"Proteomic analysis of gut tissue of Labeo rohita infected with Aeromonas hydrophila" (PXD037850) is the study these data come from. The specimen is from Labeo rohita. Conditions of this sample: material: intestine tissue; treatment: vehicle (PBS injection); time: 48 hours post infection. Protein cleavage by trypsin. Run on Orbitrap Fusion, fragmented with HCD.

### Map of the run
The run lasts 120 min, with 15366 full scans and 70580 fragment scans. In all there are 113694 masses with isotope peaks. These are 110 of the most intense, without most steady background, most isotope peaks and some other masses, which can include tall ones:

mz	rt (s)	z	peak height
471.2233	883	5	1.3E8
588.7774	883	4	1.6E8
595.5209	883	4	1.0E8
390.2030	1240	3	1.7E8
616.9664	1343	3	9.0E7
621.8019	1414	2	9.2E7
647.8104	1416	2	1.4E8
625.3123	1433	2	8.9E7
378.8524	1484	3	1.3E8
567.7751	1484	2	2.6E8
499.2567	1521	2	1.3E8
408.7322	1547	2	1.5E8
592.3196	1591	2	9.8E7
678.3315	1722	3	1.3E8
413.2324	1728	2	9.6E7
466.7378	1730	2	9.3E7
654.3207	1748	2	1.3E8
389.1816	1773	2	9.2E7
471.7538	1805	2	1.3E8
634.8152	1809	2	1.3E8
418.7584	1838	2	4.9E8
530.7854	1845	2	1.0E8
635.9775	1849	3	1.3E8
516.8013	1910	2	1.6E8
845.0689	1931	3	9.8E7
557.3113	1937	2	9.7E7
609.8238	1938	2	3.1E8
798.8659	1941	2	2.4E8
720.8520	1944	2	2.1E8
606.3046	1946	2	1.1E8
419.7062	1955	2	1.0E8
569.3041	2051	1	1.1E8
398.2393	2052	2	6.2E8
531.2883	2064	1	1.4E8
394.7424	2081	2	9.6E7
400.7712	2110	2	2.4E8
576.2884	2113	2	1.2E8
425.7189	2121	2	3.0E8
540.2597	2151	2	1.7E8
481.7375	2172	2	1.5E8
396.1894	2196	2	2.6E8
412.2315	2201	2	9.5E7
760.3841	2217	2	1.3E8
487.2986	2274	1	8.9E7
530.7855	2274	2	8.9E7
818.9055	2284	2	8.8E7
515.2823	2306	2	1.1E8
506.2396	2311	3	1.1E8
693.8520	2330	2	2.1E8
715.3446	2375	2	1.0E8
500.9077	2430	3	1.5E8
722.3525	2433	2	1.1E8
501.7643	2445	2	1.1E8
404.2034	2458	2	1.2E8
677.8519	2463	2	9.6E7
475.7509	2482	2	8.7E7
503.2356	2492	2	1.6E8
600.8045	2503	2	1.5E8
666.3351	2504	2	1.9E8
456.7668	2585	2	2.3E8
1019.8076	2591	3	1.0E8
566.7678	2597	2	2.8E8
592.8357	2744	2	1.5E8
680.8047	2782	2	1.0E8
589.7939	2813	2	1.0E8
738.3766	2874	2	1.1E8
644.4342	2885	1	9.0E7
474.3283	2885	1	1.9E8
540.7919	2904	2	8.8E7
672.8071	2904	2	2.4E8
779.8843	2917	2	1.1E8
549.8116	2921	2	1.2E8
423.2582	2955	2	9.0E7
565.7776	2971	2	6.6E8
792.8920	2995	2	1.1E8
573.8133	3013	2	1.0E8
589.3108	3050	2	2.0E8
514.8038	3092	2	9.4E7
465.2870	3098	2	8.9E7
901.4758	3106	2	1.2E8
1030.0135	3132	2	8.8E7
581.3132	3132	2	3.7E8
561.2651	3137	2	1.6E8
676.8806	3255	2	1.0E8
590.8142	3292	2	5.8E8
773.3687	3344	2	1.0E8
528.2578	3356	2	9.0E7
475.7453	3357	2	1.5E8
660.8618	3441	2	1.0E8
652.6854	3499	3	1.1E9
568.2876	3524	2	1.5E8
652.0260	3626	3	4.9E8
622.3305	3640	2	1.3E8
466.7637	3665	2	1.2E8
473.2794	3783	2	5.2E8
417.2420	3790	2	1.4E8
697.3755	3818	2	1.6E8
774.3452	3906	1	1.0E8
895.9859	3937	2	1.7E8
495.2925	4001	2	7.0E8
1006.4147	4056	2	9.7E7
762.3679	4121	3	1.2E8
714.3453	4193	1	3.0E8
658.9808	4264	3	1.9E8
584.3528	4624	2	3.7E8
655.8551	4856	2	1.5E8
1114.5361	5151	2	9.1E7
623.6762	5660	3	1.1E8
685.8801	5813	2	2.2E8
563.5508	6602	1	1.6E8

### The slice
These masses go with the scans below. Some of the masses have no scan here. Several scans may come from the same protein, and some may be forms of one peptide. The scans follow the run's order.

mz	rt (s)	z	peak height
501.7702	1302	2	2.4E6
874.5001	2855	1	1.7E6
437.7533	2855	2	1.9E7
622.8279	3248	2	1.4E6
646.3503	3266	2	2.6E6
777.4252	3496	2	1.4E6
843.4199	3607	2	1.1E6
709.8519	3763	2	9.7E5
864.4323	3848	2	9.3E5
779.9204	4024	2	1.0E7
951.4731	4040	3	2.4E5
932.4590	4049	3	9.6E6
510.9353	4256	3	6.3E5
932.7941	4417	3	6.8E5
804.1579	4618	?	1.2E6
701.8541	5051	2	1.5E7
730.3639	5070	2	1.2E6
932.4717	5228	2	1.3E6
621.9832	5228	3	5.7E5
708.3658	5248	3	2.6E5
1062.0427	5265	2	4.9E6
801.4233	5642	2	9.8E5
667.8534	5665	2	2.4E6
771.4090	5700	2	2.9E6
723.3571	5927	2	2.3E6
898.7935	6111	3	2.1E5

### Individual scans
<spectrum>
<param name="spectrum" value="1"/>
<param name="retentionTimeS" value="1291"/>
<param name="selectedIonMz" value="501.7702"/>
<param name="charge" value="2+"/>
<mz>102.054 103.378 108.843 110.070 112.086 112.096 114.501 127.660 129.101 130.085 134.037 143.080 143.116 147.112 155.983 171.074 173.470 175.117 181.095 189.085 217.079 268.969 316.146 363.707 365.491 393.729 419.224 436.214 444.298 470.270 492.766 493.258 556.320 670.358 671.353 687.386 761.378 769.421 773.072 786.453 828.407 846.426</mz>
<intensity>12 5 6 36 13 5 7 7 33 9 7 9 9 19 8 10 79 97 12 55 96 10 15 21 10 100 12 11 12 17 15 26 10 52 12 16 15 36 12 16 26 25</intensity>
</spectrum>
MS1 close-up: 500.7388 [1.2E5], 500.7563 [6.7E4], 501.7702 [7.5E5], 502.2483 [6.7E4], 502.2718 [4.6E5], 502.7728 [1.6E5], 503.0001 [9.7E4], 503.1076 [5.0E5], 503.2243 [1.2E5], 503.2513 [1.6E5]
Putative IDs:
1. SEVNELRR - about even, 40%
From: Type I cytoskeletal 18 (ROHU_030168, A0A498L7I0), if the peptide is right
Fragment matches: 102.05 imm(E); 112.09 imm(R-17); 175.12 y1; 189.09 a2; 217.08 b2; 316.15 b3; 393.73 y6(2+); 444.30 y3; 492.77 precursor-18(2+); 493.26 precursor-17(2+); 556.32 y4-17; 670.36 y5-17; 687.39 y5; 769.42 y6-17; 786.45 y6; 828.41 b7

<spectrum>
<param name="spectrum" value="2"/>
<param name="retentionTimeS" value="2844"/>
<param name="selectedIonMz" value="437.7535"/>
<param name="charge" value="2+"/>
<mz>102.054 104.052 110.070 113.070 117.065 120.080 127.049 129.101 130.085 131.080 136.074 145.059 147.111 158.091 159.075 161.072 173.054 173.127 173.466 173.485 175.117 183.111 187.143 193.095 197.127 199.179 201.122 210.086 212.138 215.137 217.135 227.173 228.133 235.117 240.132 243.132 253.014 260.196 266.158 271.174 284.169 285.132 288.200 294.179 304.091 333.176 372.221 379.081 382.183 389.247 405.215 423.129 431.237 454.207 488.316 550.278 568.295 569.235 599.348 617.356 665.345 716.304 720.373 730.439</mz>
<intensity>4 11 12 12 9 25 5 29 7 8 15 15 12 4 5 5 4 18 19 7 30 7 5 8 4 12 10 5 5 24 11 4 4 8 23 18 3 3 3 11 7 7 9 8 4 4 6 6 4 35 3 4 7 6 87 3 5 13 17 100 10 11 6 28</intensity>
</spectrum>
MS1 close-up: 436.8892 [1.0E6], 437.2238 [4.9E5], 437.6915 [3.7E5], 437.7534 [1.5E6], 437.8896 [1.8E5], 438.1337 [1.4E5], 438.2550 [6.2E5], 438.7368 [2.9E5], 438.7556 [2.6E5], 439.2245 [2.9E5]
Putative IDs:
1. GSLEVTLR - almost certain, 99%
From: Type I cytoskeletal 18 (ROHU_030168, A0A498L7I0)
Fragment matches: 102.05 imm(E); 117.07 a2; 127.05 b2-18; 145.06 b2; 158.09 y1-17; 173.13 int. SL-28; 175.12 y1; 183.11 int. SL-18; 187.14 int. TL-28; 197.13 int. TL-18; 201.12 int. SL; 215.14 int. TL; 240.13 b3-18; 243.13 int. LE; 271.17 y2-17; 288.20 y2; 372.22 y3-17; 389.25 y3; 488.32 y4; 599.35 y5-18; 617.36 y5; 730.44 y6

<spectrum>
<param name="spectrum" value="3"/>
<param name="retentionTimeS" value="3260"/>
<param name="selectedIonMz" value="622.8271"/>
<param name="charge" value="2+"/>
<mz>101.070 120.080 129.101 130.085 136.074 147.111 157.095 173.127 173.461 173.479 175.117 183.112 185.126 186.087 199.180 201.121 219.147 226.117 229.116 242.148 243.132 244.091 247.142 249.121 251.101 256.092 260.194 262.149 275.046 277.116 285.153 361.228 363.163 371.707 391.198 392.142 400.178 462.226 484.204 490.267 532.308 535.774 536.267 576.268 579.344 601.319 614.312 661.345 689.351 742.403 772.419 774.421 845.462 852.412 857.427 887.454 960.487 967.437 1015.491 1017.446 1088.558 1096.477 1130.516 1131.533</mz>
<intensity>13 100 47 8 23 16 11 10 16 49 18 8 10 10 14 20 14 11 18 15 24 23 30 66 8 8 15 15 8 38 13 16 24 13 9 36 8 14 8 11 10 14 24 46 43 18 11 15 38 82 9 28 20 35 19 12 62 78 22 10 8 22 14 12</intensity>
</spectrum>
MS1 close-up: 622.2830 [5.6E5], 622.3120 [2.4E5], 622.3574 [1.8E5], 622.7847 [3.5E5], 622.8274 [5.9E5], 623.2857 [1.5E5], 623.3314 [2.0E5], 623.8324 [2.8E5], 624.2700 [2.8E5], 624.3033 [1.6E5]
Putative IDs:
1. (carb)-LQDALEEQKK - highly likely, 85%
From: Type I cytoskeletal 18 (ROHU_030168, A0A498L7I0)
Fragment matches: 101.07 imm(Q); 129.10 a1; 130.09 y1-17; 147.11 y1; 157.10 b1; 285.15 b2; 400.18 b3; 532.31 y4; 535.77 y9-18(2+); 536.27 y9-17(2+); 614.31 precursor-17(2+); 661.35 y5; 774.42 y6; 845.46 y7; 960.49 y8; 1088.56 y9

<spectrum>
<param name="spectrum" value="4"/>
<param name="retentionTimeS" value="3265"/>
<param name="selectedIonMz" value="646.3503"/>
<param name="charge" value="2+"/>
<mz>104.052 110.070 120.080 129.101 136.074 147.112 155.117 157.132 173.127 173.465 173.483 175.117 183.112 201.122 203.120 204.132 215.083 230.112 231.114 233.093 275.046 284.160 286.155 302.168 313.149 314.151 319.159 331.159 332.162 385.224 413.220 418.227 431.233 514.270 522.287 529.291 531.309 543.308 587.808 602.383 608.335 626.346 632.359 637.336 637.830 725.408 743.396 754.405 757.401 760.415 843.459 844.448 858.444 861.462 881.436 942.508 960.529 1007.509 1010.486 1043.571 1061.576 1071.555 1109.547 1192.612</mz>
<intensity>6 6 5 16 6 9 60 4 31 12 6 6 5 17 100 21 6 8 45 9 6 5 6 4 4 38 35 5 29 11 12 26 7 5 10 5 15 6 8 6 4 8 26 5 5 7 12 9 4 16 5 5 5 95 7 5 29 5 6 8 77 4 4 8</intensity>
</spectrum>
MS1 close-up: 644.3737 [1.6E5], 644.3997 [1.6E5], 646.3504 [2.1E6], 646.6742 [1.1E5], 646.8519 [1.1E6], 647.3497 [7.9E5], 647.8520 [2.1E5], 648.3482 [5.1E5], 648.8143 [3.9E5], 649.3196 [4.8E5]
Putative IDs:
1. VMTVTQTLVDGK - almost certain, 99%
From: Type I cytoskeletal 18 (ROHU_030168, A0A498L7I0)
Fragment matches: 104.05 imm(M); 129.10 y1-18; 147.11 y1; 173.13 int. TV-28; 183.11 int. TV-18; 201.12 int. TV; 203.12 a2; 204.13 y2; 215.08 int. MT-18; 230.11 int. TQ; 231.11 b2; 233.09 int. MT; 284.16 int. TVT-18; 302.17 int. TVT; 313.15 int. TQT-18; 314.15 b3-18; 319.16 y3; 331.16 int. TQT; 332.16 b3; 413.22 b4-18; 418.23 y4; 431.23 b4; 514.27 b5-18; 522.29 y10-18(2+); 531.31 y5; 587.81 y11-18(2+); 632.36 y6; 637.34 precursor-18(2+); 637.83 precursor-17(2+); 760.42 y7; 843.46 y8-18; 861.46 y8; 960.53 y9; 1043.57 y10-18; 1061.58 y10; 1192.61 y11

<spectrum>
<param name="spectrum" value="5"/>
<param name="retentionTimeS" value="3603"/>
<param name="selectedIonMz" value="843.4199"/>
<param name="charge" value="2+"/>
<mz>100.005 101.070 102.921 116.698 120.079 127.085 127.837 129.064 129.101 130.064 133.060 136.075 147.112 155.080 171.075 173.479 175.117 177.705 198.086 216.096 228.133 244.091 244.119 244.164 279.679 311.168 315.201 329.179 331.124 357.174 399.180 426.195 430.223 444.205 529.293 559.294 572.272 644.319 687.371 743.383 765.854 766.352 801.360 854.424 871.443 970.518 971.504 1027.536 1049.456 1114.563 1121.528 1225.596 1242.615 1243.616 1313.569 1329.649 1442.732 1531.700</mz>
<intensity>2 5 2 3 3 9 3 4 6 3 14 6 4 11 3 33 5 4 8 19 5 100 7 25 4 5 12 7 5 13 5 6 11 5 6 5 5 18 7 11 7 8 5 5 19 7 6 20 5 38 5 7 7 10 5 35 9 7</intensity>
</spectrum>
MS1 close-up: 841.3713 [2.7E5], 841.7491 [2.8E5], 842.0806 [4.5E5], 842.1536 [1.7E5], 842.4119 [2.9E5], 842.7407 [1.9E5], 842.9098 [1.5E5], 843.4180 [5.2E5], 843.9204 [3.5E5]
Putative IDs:
1. N(deam)QISQSGVQVDVDAPK - highly likely, 90%
2. NQ(deam)ISQSGVQVDVDAPK - less likely, 10%
From: Type I cytoskeletal 18 (ROHU_030168, A0A498L7I0)
Fragment matches under the best match: 101.07 imm(Q); 129.10 y1-18; 147.11 y1; 216.10 a2; 228.13 int. VQ; 244.09 b2; 244.16 y2; 315.20 y3; 329.18 a3; 357.17 b3; 426.20 b4-18; 430.22 y4; 444.21 b4; 529.29 y5; 644.32 y6; 743.38 y7; 854.42 y8-17; 871.44 y8; 970.52 y9; 1027.54 y10; 1114.56 y11; 1225.60 y12-17; 1242.62 y12; 1243.62 y12 iso1; 1329.65 y13; 1442.73 y14

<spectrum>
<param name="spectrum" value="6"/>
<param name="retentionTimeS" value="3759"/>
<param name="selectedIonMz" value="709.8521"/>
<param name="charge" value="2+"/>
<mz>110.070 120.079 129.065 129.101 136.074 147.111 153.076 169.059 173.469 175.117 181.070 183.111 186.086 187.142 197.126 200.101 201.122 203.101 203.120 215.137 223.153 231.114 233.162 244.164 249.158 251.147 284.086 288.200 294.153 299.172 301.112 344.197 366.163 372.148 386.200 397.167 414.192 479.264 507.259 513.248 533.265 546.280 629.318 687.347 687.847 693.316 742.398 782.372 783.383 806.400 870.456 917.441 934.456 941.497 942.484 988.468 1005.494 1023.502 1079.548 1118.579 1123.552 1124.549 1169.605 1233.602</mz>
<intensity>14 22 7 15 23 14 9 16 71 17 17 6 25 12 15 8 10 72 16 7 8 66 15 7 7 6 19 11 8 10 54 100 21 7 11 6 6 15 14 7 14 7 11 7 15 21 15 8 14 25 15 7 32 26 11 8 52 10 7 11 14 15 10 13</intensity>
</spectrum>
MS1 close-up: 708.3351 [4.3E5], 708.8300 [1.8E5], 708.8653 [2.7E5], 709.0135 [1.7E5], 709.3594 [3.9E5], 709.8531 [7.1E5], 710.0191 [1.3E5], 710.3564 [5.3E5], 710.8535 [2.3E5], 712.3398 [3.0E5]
Putative IDs:
1. GQDLAQIM(ox)EEIR - almost certain, 99%
From: Type I cytoskeletal 18 (ROHU_030168, A0A498L7I0)
Fragment matches: 169.06 b2-17; 175.12 y1; 186.09 b2; 284.09 b3-17; 288.20 y2; 301.11 b3; 386.20 a4; 397.17 b4-17; 414.19 b4; 546.28 y4; 629.32 y5-64; 693.32 y5; 742.40 y6-64; 806.40 y6; 870.46 y7-64; 934.46 y7; 941.50 y8-64; 988.47 y8-17; 1005.49 y8; 1118.58 y9; 1169.61 y10-64; 1233.60 y10

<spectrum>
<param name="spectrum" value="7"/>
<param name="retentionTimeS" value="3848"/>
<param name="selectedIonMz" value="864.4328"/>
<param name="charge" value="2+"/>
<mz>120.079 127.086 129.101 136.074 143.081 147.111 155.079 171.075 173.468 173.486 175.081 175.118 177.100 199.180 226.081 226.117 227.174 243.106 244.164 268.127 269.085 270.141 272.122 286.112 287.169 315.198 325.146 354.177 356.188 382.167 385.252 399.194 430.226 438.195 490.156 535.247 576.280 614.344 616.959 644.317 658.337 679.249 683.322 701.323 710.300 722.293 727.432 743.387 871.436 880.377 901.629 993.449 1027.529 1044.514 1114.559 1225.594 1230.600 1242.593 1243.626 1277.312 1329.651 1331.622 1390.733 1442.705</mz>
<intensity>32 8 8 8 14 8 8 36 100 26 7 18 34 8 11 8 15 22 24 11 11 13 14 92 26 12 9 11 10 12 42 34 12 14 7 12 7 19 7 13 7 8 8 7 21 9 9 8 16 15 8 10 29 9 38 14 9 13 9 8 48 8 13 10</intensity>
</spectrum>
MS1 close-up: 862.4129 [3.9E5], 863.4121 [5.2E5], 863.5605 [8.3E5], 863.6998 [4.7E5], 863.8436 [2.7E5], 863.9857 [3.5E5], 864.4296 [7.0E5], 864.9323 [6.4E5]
Compared with scan 5, this peptide measures about 42.03 Da heavier. The peaks in common include scan 5's y3, y4, y6, y7, y8, y10, y11 and y13. Moved by the same mass: that scan's b2 to 286.11, b3 to 399.19.
Putative IDs:
1. (carb)-NQISQSGVQVDVDAPK - more likely than not, 80%
From: Type I cytoskeletal 18 (ROHU_030168, A0A498L7I0), if the peptide is right
Fragment matches: 129.10 y1-18; 147.11 y1; 244.16 y2; 269.09 b2-17; 286.11 b2; 315.20 y3; 382.17 b3-17; 399.19 b3; 430.23 y4; 644.32 y6; 701.32 b6; 743.39 y7; 871.44 y8; 1027.53 y10; 1114.56 y11; 1225.59 y12-17; 1329.65 y13

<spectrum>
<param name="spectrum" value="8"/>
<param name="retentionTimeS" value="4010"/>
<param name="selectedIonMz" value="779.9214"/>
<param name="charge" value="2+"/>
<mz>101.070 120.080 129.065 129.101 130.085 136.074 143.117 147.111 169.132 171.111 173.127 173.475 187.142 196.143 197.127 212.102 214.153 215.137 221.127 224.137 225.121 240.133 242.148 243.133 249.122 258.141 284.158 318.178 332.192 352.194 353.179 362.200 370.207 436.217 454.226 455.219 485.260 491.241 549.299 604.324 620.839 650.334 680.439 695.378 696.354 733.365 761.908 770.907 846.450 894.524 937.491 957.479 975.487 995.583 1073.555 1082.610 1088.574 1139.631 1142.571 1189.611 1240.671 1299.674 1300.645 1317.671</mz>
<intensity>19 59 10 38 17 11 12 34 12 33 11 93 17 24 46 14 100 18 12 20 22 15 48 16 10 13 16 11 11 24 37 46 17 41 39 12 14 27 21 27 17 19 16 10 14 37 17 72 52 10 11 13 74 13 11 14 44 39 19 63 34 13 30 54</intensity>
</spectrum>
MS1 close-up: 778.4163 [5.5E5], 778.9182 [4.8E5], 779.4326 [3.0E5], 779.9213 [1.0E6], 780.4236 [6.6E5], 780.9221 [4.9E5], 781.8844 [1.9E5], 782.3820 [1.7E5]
Putative IDs:
1. QIQTLEIELESQK - almost certain, 99%
From: Type I cytoskeletal 18 (ROHU_030168, A0A498L7I0)
Fragment matches: 101.07 a1; 129.10 y1-18; 130.09 y1-17; 147.11 y1; 187.14 int. TL-28; 197.13 int. TL-18; 214.15 a2; 215.14 int. TL; 224.14 b2-18; 225.12 b2-17; 242.15 b2; 243.13 int. LE; 258.14 y2-17; 352.19 b3-18; 353.18 b3-17; 362.20 y3; 370.21 b3; 454.23 b4-17; 491.24 y4; 604.32 y5; 650.33 y11-18(2+); 696.35 b6-17; 733.37 y6; 770.91 precursor-18(2+); 846.45 y7; 937.49 b8-18; 957.48 y8-18; 975.49 y8; 1088.57 y9; 1189.61 y10; 1299.67 y11-18; 1300.65 y11-17; 1317.67 y11

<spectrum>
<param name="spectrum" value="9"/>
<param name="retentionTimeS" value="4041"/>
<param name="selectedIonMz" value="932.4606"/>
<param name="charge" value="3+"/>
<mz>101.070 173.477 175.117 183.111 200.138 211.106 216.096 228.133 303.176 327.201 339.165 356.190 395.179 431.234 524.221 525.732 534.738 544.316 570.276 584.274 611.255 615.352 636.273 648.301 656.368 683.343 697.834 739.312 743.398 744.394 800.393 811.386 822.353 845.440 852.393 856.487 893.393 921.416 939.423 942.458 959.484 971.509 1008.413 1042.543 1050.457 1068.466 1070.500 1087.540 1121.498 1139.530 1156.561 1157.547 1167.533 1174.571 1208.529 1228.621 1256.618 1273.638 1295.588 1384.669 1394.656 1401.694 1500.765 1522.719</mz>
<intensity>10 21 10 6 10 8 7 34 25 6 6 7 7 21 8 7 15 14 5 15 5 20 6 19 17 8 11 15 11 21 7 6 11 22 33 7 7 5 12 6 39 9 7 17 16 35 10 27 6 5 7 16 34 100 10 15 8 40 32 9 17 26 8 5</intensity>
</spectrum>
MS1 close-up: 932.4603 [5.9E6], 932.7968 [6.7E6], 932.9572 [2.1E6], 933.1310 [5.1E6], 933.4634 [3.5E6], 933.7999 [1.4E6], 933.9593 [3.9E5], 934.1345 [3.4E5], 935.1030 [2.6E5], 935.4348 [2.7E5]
Putative IDs:
1. AWHESQISEVQVQVSQNTEALQGAR - almost certain, 99%
From: Type I cytoskeletal 18 (ROHU_030168, A0A498L7I0)
Fragment matches: 101.07 imm(Q); 175.12 y1; 200.14 int. VQ-28; 216.10 int. SQ; 228.13 int. VQ; 303.18 y3; 327.20 int. VQV; 356.19 int. QVQ; 395.18 b3; 431.23 y4; 524.22 b4; 525.73 b9-18(2+); 534.74 b9(2+); 544.32 y5; 584.27 b10(2+); 611.26 b5; 615.35 y6; 648.30 b11(2+); 697.83 b12(2+); 739.31 b6; 744.39 y7; 845.44 y8; 852.39 b7; 921.42 b8-18; 939.42 b8; 942.46 y9-17; 959.48 y9; 1050.46 b9-18; 1068.47 b9; 1087.54 y10; 1156.56 y11-18; 1157.55 y11-17; 1167.53 b10; 1174.57 y11; 1256.62 y12-17; 1273.64 y12; 1295.59 b11; 1384.67 y13-17; 1394.66 b12; 1401.69 y13; 1500.77 y14; 1522.72 b13

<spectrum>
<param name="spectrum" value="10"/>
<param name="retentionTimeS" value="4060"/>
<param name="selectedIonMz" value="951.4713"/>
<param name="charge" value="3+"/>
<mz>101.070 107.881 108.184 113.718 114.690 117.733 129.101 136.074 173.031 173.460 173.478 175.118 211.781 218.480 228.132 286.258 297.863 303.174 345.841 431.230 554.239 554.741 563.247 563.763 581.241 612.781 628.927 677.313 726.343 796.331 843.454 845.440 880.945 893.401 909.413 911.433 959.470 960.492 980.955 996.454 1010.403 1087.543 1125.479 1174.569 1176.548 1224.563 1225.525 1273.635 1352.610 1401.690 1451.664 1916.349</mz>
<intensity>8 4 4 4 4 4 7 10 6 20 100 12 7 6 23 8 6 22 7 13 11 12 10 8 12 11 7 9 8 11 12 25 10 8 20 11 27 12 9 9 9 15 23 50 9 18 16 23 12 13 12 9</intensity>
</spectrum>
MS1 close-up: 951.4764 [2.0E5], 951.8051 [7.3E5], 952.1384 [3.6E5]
Putative IDs:
1. AWH(cam)ESQISEVQVQVSQNTEALQGAR - about even, 40%
2. (cam)-AWHESQISEVQVQVSQNTEALQGAR - less likely, 20%
3. AWHE(cam)SQISEVQVQVSQNTEALQGAR - less likely, 10%
From: Type I cytoskeletal 18 (ROHU_030168, A0A498L7I0), if the peptide is right
Fragment matches under the best match: 101.07 imm(Q); 175.12 y1; 228.13 int. VQ; 303.17 y3; 431.23 y4; 554.24 b9-18(2+); 554.74 b9-18(2+) iso1; 563.25 b9(2+); 581.24 b4; 612.78 b10(2+); 726.34 b12(2+); 796.33 b6; 845.44 y8; 909.41 b7; 959.47 y9; 996.45 b8; 1087.54 y10; 1125.48 b9; 1174.57 y11; 1224.56 b10; 1273.64 y12; 1352.61 b11; 1401.69 y13; 1451.66 b12

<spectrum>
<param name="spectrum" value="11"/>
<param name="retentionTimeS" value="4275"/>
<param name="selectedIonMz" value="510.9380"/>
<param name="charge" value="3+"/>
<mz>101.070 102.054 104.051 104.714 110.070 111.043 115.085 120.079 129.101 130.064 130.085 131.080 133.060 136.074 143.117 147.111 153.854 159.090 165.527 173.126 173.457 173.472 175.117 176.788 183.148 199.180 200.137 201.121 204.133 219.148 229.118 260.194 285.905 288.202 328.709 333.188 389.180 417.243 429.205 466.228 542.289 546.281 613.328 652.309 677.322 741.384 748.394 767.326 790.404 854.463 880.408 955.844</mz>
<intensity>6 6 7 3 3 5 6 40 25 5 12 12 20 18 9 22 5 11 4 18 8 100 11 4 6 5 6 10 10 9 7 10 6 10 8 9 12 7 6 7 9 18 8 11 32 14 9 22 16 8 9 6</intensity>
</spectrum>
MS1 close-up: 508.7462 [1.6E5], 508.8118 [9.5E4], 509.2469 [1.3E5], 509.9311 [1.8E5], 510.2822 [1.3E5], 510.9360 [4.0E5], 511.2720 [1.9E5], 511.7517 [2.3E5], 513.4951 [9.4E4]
Compared with scan 6, this peptide measures about 112.10 Da heavier. The peaks in common include that scan's y1, y2 and y4.
Putative IDs:
1. KGQDLAQIMEEIR - almost certain, 99%
From: Type I cytoskeletal 18 (ROHU_030168, A0A498L7I0)
Fragment matches: 101.07 imm(Q); 102.05 imm(E); 104.05 imm(M); 175.12 y1; 288.20 y2; 417.24 y3; 429.21 b4; 542.29 b5; 546.28 y4; 613.33 b6; 677.32 y5; 741.38 b7; 790.40 y6; 854.46 b8

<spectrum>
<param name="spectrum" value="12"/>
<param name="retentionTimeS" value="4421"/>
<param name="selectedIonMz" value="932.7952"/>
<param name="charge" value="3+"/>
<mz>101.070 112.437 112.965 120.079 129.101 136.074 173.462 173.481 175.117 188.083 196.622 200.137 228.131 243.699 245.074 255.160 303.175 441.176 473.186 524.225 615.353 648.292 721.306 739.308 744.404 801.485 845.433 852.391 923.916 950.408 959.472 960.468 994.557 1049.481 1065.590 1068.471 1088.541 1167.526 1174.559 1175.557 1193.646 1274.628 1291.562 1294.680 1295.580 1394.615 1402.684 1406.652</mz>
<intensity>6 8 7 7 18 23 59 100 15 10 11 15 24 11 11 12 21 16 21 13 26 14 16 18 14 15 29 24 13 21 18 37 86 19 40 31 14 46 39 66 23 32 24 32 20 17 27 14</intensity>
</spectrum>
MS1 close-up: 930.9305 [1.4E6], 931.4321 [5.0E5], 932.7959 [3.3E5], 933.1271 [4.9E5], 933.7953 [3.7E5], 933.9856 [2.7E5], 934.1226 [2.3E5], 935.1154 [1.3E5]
Compared with scan 9, this peptide measures about 1.00 Da heavier. Shared peaks include scan 9's b10, b11, b11(2+), y1, y3, y6, y7 and y8. Moved by the same mass: scan 9's y9 to 960.47, y10 to 1088.54, y11 to 1175.56, y12 to 1274.63, y13 to 1402.68.
Putative IDs:
1. AWHESQISEVQVQVSQN(deam)TEALQGAR - highly likely, 85%
From: Type I cytoskeletal 18 (ROHU_030168, A0A498L7I0)
Fragment matches: 101.07 imm(Q); 175.12 y1; 200.14 int. VQ-28; 228.13 int. VQ; 303.18 y3; 524.23 b4; 615.35 y6; 648.29 b11(2+); 721.31 b6-18; 739.31 b6; 744.40 y7; 845.43 y8; 852.39 b7; 960.47 y9; 1068.47 b9; 1088.54 y10; 1167.53 b10; 1174.56 b21-18(2+); 1175.56 y11; 1274.63 y12; 1295.58 b11; 1402.68 y13

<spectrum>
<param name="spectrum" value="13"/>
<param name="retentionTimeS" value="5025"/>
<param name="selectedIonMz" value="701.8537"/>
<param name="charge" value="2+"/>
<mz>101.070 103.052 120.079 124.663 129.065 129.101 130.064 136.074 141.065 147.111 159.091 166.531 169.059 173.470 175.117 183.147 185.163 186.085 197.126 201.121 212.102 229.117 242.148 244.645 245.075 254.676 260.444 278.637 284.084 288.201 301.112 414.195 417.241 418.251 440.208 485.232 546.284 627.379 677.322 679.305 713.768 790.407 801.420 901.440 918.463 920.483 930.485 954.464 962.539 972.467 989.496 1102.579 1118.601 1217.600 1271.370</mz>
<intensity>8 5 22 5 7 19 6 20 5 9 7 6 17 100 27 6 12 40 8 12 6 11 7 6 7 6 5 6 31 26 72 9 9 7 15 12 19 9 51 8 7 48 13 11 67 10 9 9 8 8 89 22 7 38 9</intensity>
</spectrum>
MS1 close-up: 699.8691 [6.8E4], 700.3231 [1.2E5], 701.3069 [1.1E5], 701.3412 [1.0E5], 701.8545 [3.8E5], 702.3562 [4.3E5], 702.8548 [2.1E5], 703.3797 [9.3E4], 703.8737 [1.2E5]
Against scan 6, this peptide measures about 16.00 Da lighter. Recurring here: that scan's b2, b3, b4, y1, y2 and y4. Shifted by that mass: that scan's y5 to 677.32, y6 to 790.41, y7 to 918.46, y8 to 989.50, y9 to 1102.58.
Putative IDs:
1. GQDLAQIMEEIR - almost certain, 99%
From: Type I cytoskeletal 18 (ROHU_030168, A0A498L7I0)
Fragment matches: 101.07 imm(Q); 169.06 b2-17; 175.12 y1; 186.09 b2; 201.12 int. DL-28; 229.12 int. DL; 242.15 int. QI; 284.08 b3-17; 288.20 y2; 301.11 b3; 414.20 b4; 417.24 y3; 485.23 b5; 546.28 y4; 677.32 y5; 790.41 y6; 901.44 y7-17; 918.46 y7; 972.47 y8-17; 989.50 y8; 1102.58 y9; 1217.60 y10

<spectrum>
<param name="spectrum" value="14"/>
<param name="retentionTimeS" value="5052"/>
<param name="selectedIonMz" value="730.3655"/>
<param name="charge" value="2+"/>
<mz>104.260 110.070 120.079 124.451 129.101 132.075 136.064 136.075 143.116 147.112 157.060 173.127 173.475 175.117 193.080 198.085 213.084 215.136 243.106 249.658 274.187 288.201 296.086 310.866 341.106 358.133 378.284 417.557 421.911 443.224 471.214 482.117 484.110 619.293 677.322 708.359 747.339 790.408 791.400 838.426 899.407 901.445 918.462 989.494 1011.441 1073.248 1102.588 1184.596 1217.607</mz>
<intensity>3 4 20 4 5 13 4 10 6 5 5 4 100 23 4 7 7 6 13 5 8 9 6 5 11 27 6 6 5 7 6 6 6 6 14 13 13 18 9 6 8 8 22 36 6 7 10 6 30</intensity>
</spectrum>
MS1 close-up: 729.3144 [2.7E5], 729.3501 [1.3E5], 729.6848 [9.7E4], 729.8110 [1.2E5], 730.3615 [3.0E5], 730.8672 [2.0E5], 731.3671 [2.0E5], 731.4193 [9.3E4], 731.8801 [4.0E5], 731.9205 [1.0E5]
Relative to scan 13, this peptide measures about 57.02 Da heavier. Shared peaks include scan 13's y1, y2, y5, y6, y7, y8, y9 and y10. Moved by the same mass: that scan's b2 to 243.11, b3 to 358.13, b4 to 471.21.
Putative IDs:
1. (cam)-GQDLAQIMEEIR - more likely than not, 70%
From: Type I cytoskeletal 18 (ROHU_030168, A0A498L7I0), if the peptide is right
Fragment matches: 175.12 y1; 243.11 b2; 288.20 y2; 341.11 b3-17; 358.13 b3; 443.22 a4; 471.21 b4; 677.32 y5; 790.41 y6; 901.45 y7-17; 918.46 y7; 989.49 y8; 1102.59 y9; 1217.61 y10

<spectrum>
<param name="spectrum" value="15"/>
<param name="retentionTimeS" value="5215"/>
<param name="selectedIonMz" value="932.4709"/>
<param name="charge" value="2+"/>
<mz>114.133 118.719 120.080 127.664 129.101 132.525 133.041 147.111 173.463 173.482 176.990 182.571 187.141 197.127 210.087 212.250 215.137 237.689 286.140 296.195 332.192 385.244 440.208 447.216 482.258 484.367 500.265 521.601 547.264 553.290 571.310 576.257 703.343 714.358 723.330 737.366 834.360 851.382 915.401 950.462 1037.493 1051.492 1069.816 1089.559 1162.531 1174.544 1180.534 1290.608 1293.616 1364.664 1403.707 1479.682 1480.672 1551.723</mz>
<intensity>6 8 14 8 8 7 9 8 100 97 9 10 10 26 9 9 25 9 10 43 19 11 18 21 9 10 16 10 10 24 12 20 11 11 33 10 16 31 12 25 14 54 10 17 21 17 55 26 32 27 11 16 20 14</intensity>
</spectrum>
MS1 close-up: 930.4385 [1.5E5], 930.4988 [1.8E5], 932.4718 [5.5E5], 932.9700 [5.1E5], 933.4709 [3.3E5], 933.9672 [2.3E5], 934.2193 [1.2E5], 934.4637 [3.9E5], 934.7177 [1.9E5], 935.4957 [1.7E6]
Putative IDs:
1. LTVADALETVQFEDGQK - almost certain, 99%
From: cAMP-dependent protein kinase type I-alpha regulatory subunit (H4Q32_009979, A0ABQ8MTL1)
Fragment matches: 120.08 imm(F); 129.10 y1-18; 147.11 y1; 187.14 a2; 197.13 b2-18; 215.14 b2; 286.14 int. VAD; 296.20 b3-18; 332.19 y3; 385.24 b4; 447.22 y4; 482.26 b5-18; 500.27 b5; 553.29 b6-18; 571.31 b6; 576.26 y5; 723.33 y6; 834.36 y7-17; 851.38 y7; 950.46 y8; 1051.49 y9; 1162.53 y10-18; 1180.53 y10; 1293.62 y11; 1364.66 y12; 1479.68 y13

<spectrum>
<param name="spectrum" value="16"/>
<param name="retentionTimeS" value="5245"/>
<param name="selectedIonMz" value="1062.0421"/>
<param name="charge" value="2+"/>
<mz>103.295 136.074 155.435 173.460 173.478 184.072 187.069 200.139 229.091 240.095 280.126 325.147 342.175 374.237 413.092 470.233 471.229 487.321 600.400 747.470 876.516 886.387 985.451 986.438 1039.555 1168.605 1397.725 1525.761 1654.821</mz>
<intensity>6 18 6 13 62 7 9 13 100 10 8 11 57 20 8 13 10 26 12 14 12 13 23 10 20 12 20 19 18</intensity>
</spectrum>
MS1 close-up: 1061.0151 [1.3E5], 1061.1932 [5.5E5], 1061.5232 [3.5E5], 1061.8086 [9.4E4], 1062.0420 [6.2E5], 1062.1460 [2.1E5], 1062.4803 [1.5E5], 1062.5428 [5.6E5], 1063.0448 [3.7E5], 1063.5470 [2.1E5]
Putative IDs:
1. NNIQQQTQEYEFLLNIK - almost certain, 99%
From: Type I cytoskeletal 18 (ROHU_030168, A0A498L7I0)
Fragment matches: 136.07 imm(Y); 229.09 b2; 325.15 b3-17; 342.18 b3; 374.24 y3; 470.23 b4; 487.32 y4; 600.40 y5; 747.47 y6; 876.52 y7; 1039.56 y8; 1168.61 y9; 1397.73 y11; 1525.76 y12

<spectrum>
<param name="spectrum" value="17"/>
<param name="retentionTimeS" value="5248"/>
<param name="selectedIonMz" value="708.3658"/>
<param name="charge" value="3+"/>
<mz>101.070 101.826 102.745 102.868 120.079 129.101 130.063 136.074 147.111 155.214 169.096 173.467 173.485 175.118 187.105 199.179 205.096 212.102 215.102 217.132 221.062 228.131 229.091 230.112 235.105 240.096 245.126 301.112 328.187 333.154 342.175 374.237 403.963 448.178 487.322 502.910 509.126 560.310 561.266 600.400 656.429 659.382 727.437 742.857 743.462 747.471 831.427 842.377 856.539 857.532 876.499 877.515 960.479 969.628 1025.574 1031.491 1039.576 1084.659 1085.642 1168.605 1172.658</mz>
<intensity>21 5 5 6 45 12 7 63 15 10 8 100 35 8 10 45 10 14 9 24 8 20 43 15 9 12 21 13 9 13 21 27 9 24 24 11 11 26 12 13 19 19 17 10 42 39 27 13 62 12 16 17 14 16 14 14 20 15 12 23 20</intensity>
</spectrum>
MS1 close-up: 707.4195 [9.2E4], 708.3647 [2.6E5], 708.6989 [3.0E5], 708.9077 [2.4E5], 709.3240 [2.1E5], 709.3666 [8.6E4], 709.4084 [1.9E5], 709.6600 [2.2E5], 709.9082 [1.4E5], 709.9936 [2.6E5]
Same neutral mass as scan 16, in a different charge state and at about the same time. Recurring here: that scan's b2, b3, y3, y4, y5, y6, y8 and y9.
Putative IDs:
1. NNIQQQTQEYEFLLNIK - almost certain, 99%
From: Type I cytoskeletal 18 (ROHU_030168, A0A498L7I0)
Fragment matches: 101.07 imm(Q); 120.08 imm(F); 129.10 y1-18; 136.07 imm(Y); 147.11 y1; 229.09 b2; 342.18 b3; 374.24 y3; 487.32 y4; 600.40 y5; 747.47 y6; 1039.58 y8; 1168.61 y9

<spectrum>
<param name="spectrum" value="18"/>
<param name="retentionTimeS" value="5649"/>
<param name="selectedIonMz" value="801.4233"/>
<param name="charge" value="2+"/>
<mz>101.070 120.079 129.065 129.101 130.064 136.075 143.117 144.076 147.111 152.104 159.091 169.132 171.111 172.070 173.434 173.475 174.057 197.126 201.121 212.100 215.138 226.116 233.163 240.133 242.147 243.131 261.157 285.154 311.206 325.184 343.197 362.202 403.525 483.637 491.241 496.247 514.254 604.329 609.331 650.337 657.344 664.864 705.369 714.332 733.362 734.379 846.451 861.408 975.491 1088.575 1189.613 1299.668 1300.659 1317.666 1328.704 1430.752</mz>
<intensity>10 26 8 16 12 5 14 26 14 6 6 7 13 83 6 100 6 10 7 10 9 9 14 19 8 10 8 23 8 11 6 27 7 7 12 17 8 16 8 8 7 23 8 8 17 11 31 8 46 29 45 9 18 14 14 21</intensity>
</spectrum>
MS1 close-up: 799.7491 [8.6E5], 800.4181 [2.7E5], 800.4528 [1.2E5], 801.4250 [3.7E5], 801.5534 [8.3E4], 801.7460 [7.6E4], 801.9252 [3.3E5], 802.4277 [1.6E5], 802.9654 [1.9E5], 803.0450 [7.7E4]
Against scan 8, the neutral mass is about 43.00 Da heavier. Recurring here: that scan's y4, y5, y6, y7, y8, y9, y10 and y11. Moved by the same mass: scan 8's b2 to 285.15.
Putative IDs:
1. (carb)-QIQTLEIELESQK - highly likely, 90%
From: Type I cytoskeletal 18 (ROHU_030168, A0A498L7I0)
Fragment matches: 101.07 imm(Q); 129.10 y1-18; 144.08 a1; 147.11 y1; 172.07 b1; 197.13 int. TL-18; 215.14 int. TL; 242.15 int. IQ; 243.13 int. LE; 285.15 b2; 325.18 int. IQT-18; 343.20 int. IQT; 362.20 y3; 491.24 y4; 496.25 b4-18; 514.25 b4; 604.33 y5; 609.33 b5-18; 650.34 y11-18(2+); 733.36 y6; 846.45 y7; 975.49 y8; 1088.58 y9; 1189.61 y10; 1299.67 y11-18; 1300.66 y11-17; 1317.67 y11; 1430.75 y12

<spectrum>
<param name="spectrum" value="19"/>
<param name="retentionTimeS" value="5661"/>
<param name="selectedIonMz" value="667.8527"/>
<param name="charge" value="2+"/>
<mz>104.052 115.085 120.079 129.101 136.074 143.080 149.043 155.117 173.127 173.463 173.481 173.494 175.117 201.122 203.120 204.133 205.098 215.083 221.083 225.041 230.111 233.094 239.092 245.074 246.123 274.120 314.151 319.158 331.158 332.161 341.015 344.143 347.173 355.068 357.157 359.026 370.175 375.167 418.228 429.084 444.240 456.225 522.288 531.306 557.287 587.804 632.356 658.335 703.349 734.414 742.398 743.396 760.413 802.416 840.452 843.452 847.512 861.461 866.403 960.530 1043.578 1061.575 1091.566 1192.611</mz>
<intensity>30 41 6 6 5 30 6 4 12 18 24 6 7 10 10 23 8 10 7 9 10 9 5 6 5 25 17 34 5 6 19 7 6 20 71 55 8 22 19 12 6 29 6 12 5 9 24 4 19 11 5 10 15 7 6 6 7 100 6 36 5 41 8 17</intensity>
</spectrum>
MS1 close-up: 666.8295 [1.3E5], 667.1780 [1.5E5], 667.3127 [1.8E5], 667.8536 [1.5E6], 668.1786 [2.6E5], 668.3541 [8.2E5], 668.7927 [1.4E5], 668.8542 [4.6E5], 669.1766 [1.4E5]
Relative to scan 4, the neutral mass is about 43.00 Da heavier. The peaks in common include that scan's y4, y5, y6, y7, y8, y9, y10 and y11. Shifted by that mass: scan 4's b2 to 274.12, b3 to 375.17.
Putative IDs:
1. (carb)-VMTVTQTLVDGK - highly likely, 85%
From: Type I cytoskeletal 18 (ROHU_030168, A0A498L7I0)
Fragment matches: 104.05 imm(M); 115.09 a1; 129.10 y1-18; 143.08 b1; 173.13 int. TV-28; 201.12 int. TV; 204.13 y2; 205.10 int. MT-28; 215.08 int. MT-18; 230.11 int. TQ; 233.09 int. MT; 246.12 a2; 274.12 b2; 314.15 int. MTV-18; 319.16 y3; 331.16 int. TQT; 332.16 int. MTV; 347.17 a3; 357.16 b3-18; 375.17 b3; 418.23 y4; 444.24 int. TQTL; 456.23 b4-18; 522.29 y10-18(2+); 531.31 y5; 587.80 y11-18(2+); 632.36 y6; 742.40 y7-18; 760.41 y7; 843.45 y8-18; 861.46 y8; 960.53 y9; 1061.58 y10; 1192.61 y11

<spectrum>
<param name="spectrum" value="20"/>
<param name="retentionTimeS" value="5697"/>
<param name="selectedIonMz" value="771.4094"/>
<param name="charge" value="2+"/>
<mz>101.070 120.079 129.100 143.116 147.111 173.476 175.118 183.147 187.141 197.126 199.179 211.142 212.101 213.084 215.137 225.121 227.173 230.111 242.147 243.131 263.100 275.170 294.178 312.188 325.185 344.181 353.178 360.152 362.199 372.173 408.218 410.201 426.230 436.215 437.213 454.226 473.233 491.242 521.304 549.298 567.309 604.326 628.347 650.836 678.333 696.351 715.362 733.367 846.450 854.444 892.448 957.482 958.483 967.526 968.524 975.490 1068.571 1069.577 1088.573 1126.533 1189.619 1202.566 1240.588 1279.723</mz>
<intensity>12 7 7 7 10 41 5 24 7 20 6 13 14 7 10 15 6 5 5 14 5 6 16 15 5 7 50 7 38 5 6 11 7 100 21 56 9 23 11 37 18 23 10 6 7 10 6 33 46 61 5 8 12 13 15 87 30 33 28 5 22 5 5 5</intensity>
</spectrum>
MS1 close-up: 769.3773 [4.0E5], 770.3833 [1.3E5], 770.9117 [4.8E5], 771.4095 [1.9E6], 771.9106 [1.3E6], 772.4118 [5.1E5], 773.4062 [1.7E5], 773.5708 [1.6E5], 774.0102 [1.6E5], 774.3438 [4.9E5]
Against scan 8, this peptide measures about 17.02 Da lighter. Shared peaks include that scan's y3, y4, y5, y6, y7, y8, y9 and y10. Moved by the same mass: scan 8's b2 to 225.12, b3 to 353.18.
Putative IDs:
1. (pyro)-QIQTLEIELESQK - almost certain, 99%
From: Type I cytoskeletal 18 (ROHU_030168, A0A498L7I0)
Fragment matches: 101.07 imm(Q); 129.10 y1-18; 147.11 y1; 187.14 int. TL-28; 197.13 a2; 212.10 int. QT-18; 215.14 int. TL; 225.12 b2; 230.11 int. QT; 242.15 int. IQ; 243.13 int. LE; 275.17 y2; 325.19 a3; 344.18 int. TLE; 353.18 b3; 362.20 y3; 372.17 int. EIE; 426.23 a4; 436.22 b4-18; 454.23 b4; 473.23 y4-18; 491.24 y4; 549.30 b5-18; 567.31 b5; 604.33 y5; 650.84 y11-17(2+); 678.33 b6-18; 696.35 b6; 715.36 y6-18; 733.37 y6; 846.45 y7; 957.48 y8-18; 975.49 y8; 1088.57 y9; 1189.62 y10

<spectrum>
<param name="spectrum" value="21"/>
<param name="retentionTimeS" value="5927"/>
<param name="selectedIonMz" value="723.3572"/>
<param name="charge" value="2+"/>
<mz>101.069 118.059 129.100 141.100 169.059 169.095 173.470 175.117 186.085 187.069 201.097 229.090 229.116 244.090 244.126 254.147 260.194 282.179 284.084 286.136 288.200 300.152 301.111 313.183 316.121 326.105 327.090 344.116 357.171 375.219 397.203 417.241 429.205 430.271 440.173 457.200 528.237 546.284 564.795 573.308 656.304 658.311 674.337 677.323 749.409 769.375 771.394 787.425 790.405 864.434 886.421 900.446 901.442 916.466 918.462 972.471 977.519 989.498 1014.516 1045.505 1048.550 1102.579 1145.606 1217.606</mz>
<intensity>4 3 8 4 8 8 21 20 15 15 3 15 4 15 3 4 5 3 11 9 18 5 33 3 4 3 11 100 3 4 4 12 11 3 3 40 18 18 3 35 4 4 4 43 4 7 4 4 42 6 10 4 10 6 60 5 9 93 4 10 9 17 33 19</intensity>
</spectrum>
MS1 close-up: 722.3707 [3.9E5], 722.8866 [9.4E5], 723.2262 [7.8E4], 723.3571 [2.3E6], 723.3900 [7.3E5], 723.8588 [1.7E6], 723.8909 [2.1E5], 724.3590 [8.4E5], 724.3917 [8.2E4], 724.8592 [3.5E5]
Compared with scan 13, the neutral mass is about 43.01 Da heavier. The peaks in common include that scan's y3, y4, y5, y6, y7, y8, y9 and y10. Moved by the same mass: that scan's b2 to 229.09, b3 to 344.12, b4 to 457.20, b5 to 528.24.
Putative IDs:
1. (carb)-GQDLAQIMEEIR - highly likely, 85%
From: Type I cytoskeletal 18 (ROHU_030168, A0A498L7I0)
Fragment matches: 101.07 imm(Q); 175.12 y1; 201.10 a2; 229.09 b2; 229.12 int. DL; 244.09 int. QD; 288.20 y2; 300.15 int. DLA; 313.18 int. LAQ; 316.12 a3; 326.11 b3-18; 327.09 b3-17; 344.12 b3; 357.17 int. QDL; 417.24 y3; 429.21 a4; 440.17 b4-17; 457.20 b4; 528.24 b5; 546.28 y4; 677.32 y5; 769.38 b7; 790.41 y6; 900.45 y7-18; 901.44 y7-17; 918.46 y7; 972.47 y8-17; 989.50 y8; 1102.58 y9; 1217.61 y10

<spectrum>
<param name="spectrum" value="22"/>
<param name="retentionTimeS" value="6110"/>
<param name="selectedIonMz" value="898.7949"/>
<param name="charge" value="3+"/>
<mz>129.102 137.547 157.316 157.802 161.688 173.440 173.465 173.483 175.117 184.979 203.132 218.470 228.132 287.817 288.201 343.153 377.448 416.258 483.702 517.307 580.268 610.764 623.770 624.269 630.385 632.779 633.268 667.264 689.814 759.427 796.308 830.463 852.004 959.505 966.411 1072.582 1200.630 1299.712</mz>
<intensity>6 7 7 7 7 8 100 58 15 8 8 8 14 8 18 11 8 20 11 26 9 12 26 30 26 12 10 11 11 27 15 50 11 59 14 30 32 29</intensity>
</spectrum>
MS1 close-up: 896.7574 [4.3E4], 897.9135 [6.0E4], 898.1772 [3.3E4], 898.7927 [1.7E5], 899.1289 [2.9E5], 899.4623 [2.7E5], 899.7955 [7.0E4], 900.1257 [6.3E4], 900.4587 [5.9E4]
Putative IDs:
1. YNM(ox)EIEGLNTTIVQLEAELTQLR - almost certain, 99%
From: Type I cytoskeletal 18 (ROHU_030168, A0A498L7I0)
Fragment matches: 175.12 y1; 228.13 int. LN; 288.20 y2; 416.26 y3; 517.31 y4; 630.39 y5; 667.26 b5; 759.43 y6; 796.31 b6; 830.46 y7; 959.51 y8; 966.41 b8; 1072.58 y9; 1299.71 y11

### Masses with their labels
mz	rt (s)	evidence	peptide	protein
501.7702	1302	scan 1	SEVNELRR (only a guess)	Type I cytoskeletal 18 (A0A498L7I0), if the peptide is right
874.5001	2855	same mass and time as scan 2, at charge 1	GSLEVTLR	Type I cytoskeletal 18 (A0A498L7I0)
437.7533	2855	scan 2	GSLEVTLR	Type I cytoskeletal 18 (A0A498L7I0)
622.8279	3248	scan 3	(carb)-LQDALEEQKK	Type I cytoskeletal 18 (A0A498L7I0)
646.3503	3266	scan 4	VMTVTQTLVDGK	Type I cytoskeletal 18 (A0A498L7I0)
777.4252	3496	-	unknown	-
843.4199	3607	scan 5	N(deam)QISQSGVQVDVDAPK (site uncertain)	Type I cytoskeletal 18 (A0A498L7I0)
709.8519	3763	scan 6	GQDLAQIM(ox)EEIR	Type I cytoskeletal 18 (A0A498L7I0)
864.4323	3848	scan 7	(carb)-NQISQSGVQVDVDAPK (uncertain)	Type I cytoskeletal 18 (A0A498L7I0), if the peptide is right
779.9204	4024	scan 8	QIQTLEIELESQK	Type I cytoskeletal 18 (A0A498L7I0)
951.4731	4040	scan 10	AWH(cam)ESQISEVQVQVSQNTEALQGAR (only a guess)	Type I cytoskeletal 18 (A0A498L7I0), if the peptide is right
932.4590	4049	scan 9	AWHESQISEVQVQVSQNTEALQGAR	Type I cytoskeletal 18 (A0A498L7I0)
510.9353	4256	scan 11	KGQDLAQIMEEIR	Type I cytoskeletal 18 (A0A498L7I0)
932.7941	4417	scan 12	AWHESQISEVQVQVSQN(deam)TEALQGAR	Type I cytoskeletal 18 (A0A498L7I0)
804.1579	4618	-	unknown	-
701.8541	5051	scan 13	GQDLAQIMEEIR	Type I cytoskeletal 18 (A0A498L7I0)
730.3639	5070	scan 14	(cam)-GQDLAQIMEEIR (uncertain)	Type I cytoskeletal 18 (A0A498L7I0), if the peptide is right
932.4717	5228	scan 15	LTVADALETVQFEDGQK	cAMP-dependent protein kinase type I-alpha regulatory subunit (A0ABQ8MTL1)
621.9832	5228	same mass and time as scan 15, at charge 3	LTVADALETVQFEDGQK	cAMP-dependent protein kinase type I-alpha regulatory subunit (A0ABQ8MTL1)
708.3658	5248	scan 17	NNIQQQTQEYEFLLNIK	Type I cytoskeletal 18 (A0A498L7I0)
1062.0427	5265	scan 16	NNIQQQTQEYEFLLNIK	Type I cytoskeletal 18 (A0A498L7I0)
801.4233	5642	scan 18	(carb)-QIQTLEIELESQK	Type I cytoskeletal 18 (A0A498L7I0)
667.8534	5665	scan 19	(carb)-VMTVTQTLVDGK	Type I cytoskeletal 18 (A0A498L7I0)
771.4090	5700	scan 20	(pyro)-QIQTLEIELESQK	Type I cytoskeletal 18 (A0A498L7I0)
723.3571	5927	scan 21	(carb)-GQDLAQIMEEIR	Type I cytoskeletal 18 (A0A498L7I0)
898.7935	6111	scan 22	YNM(ox)EIEGLNTTIVQLEAELTQLR	Type I cytoskeletal 18 (A0A498L7I0)

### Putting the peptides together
- Scans 2, 3, 4, 5, 6, 8, 9, 11, 12, 13, 16, 17, 18, 19, 20, 21 and 22: 10 peptides of Type I cytoskeletal 18 (ROHU_030168, A0A498L7I0). These scans cover residues 233-260, 276-300, 309-321, 325-332, 338-377, 398-407 and 410-421 of its 434 residues. Scans 1, 7, 10 and 14 may belong here too.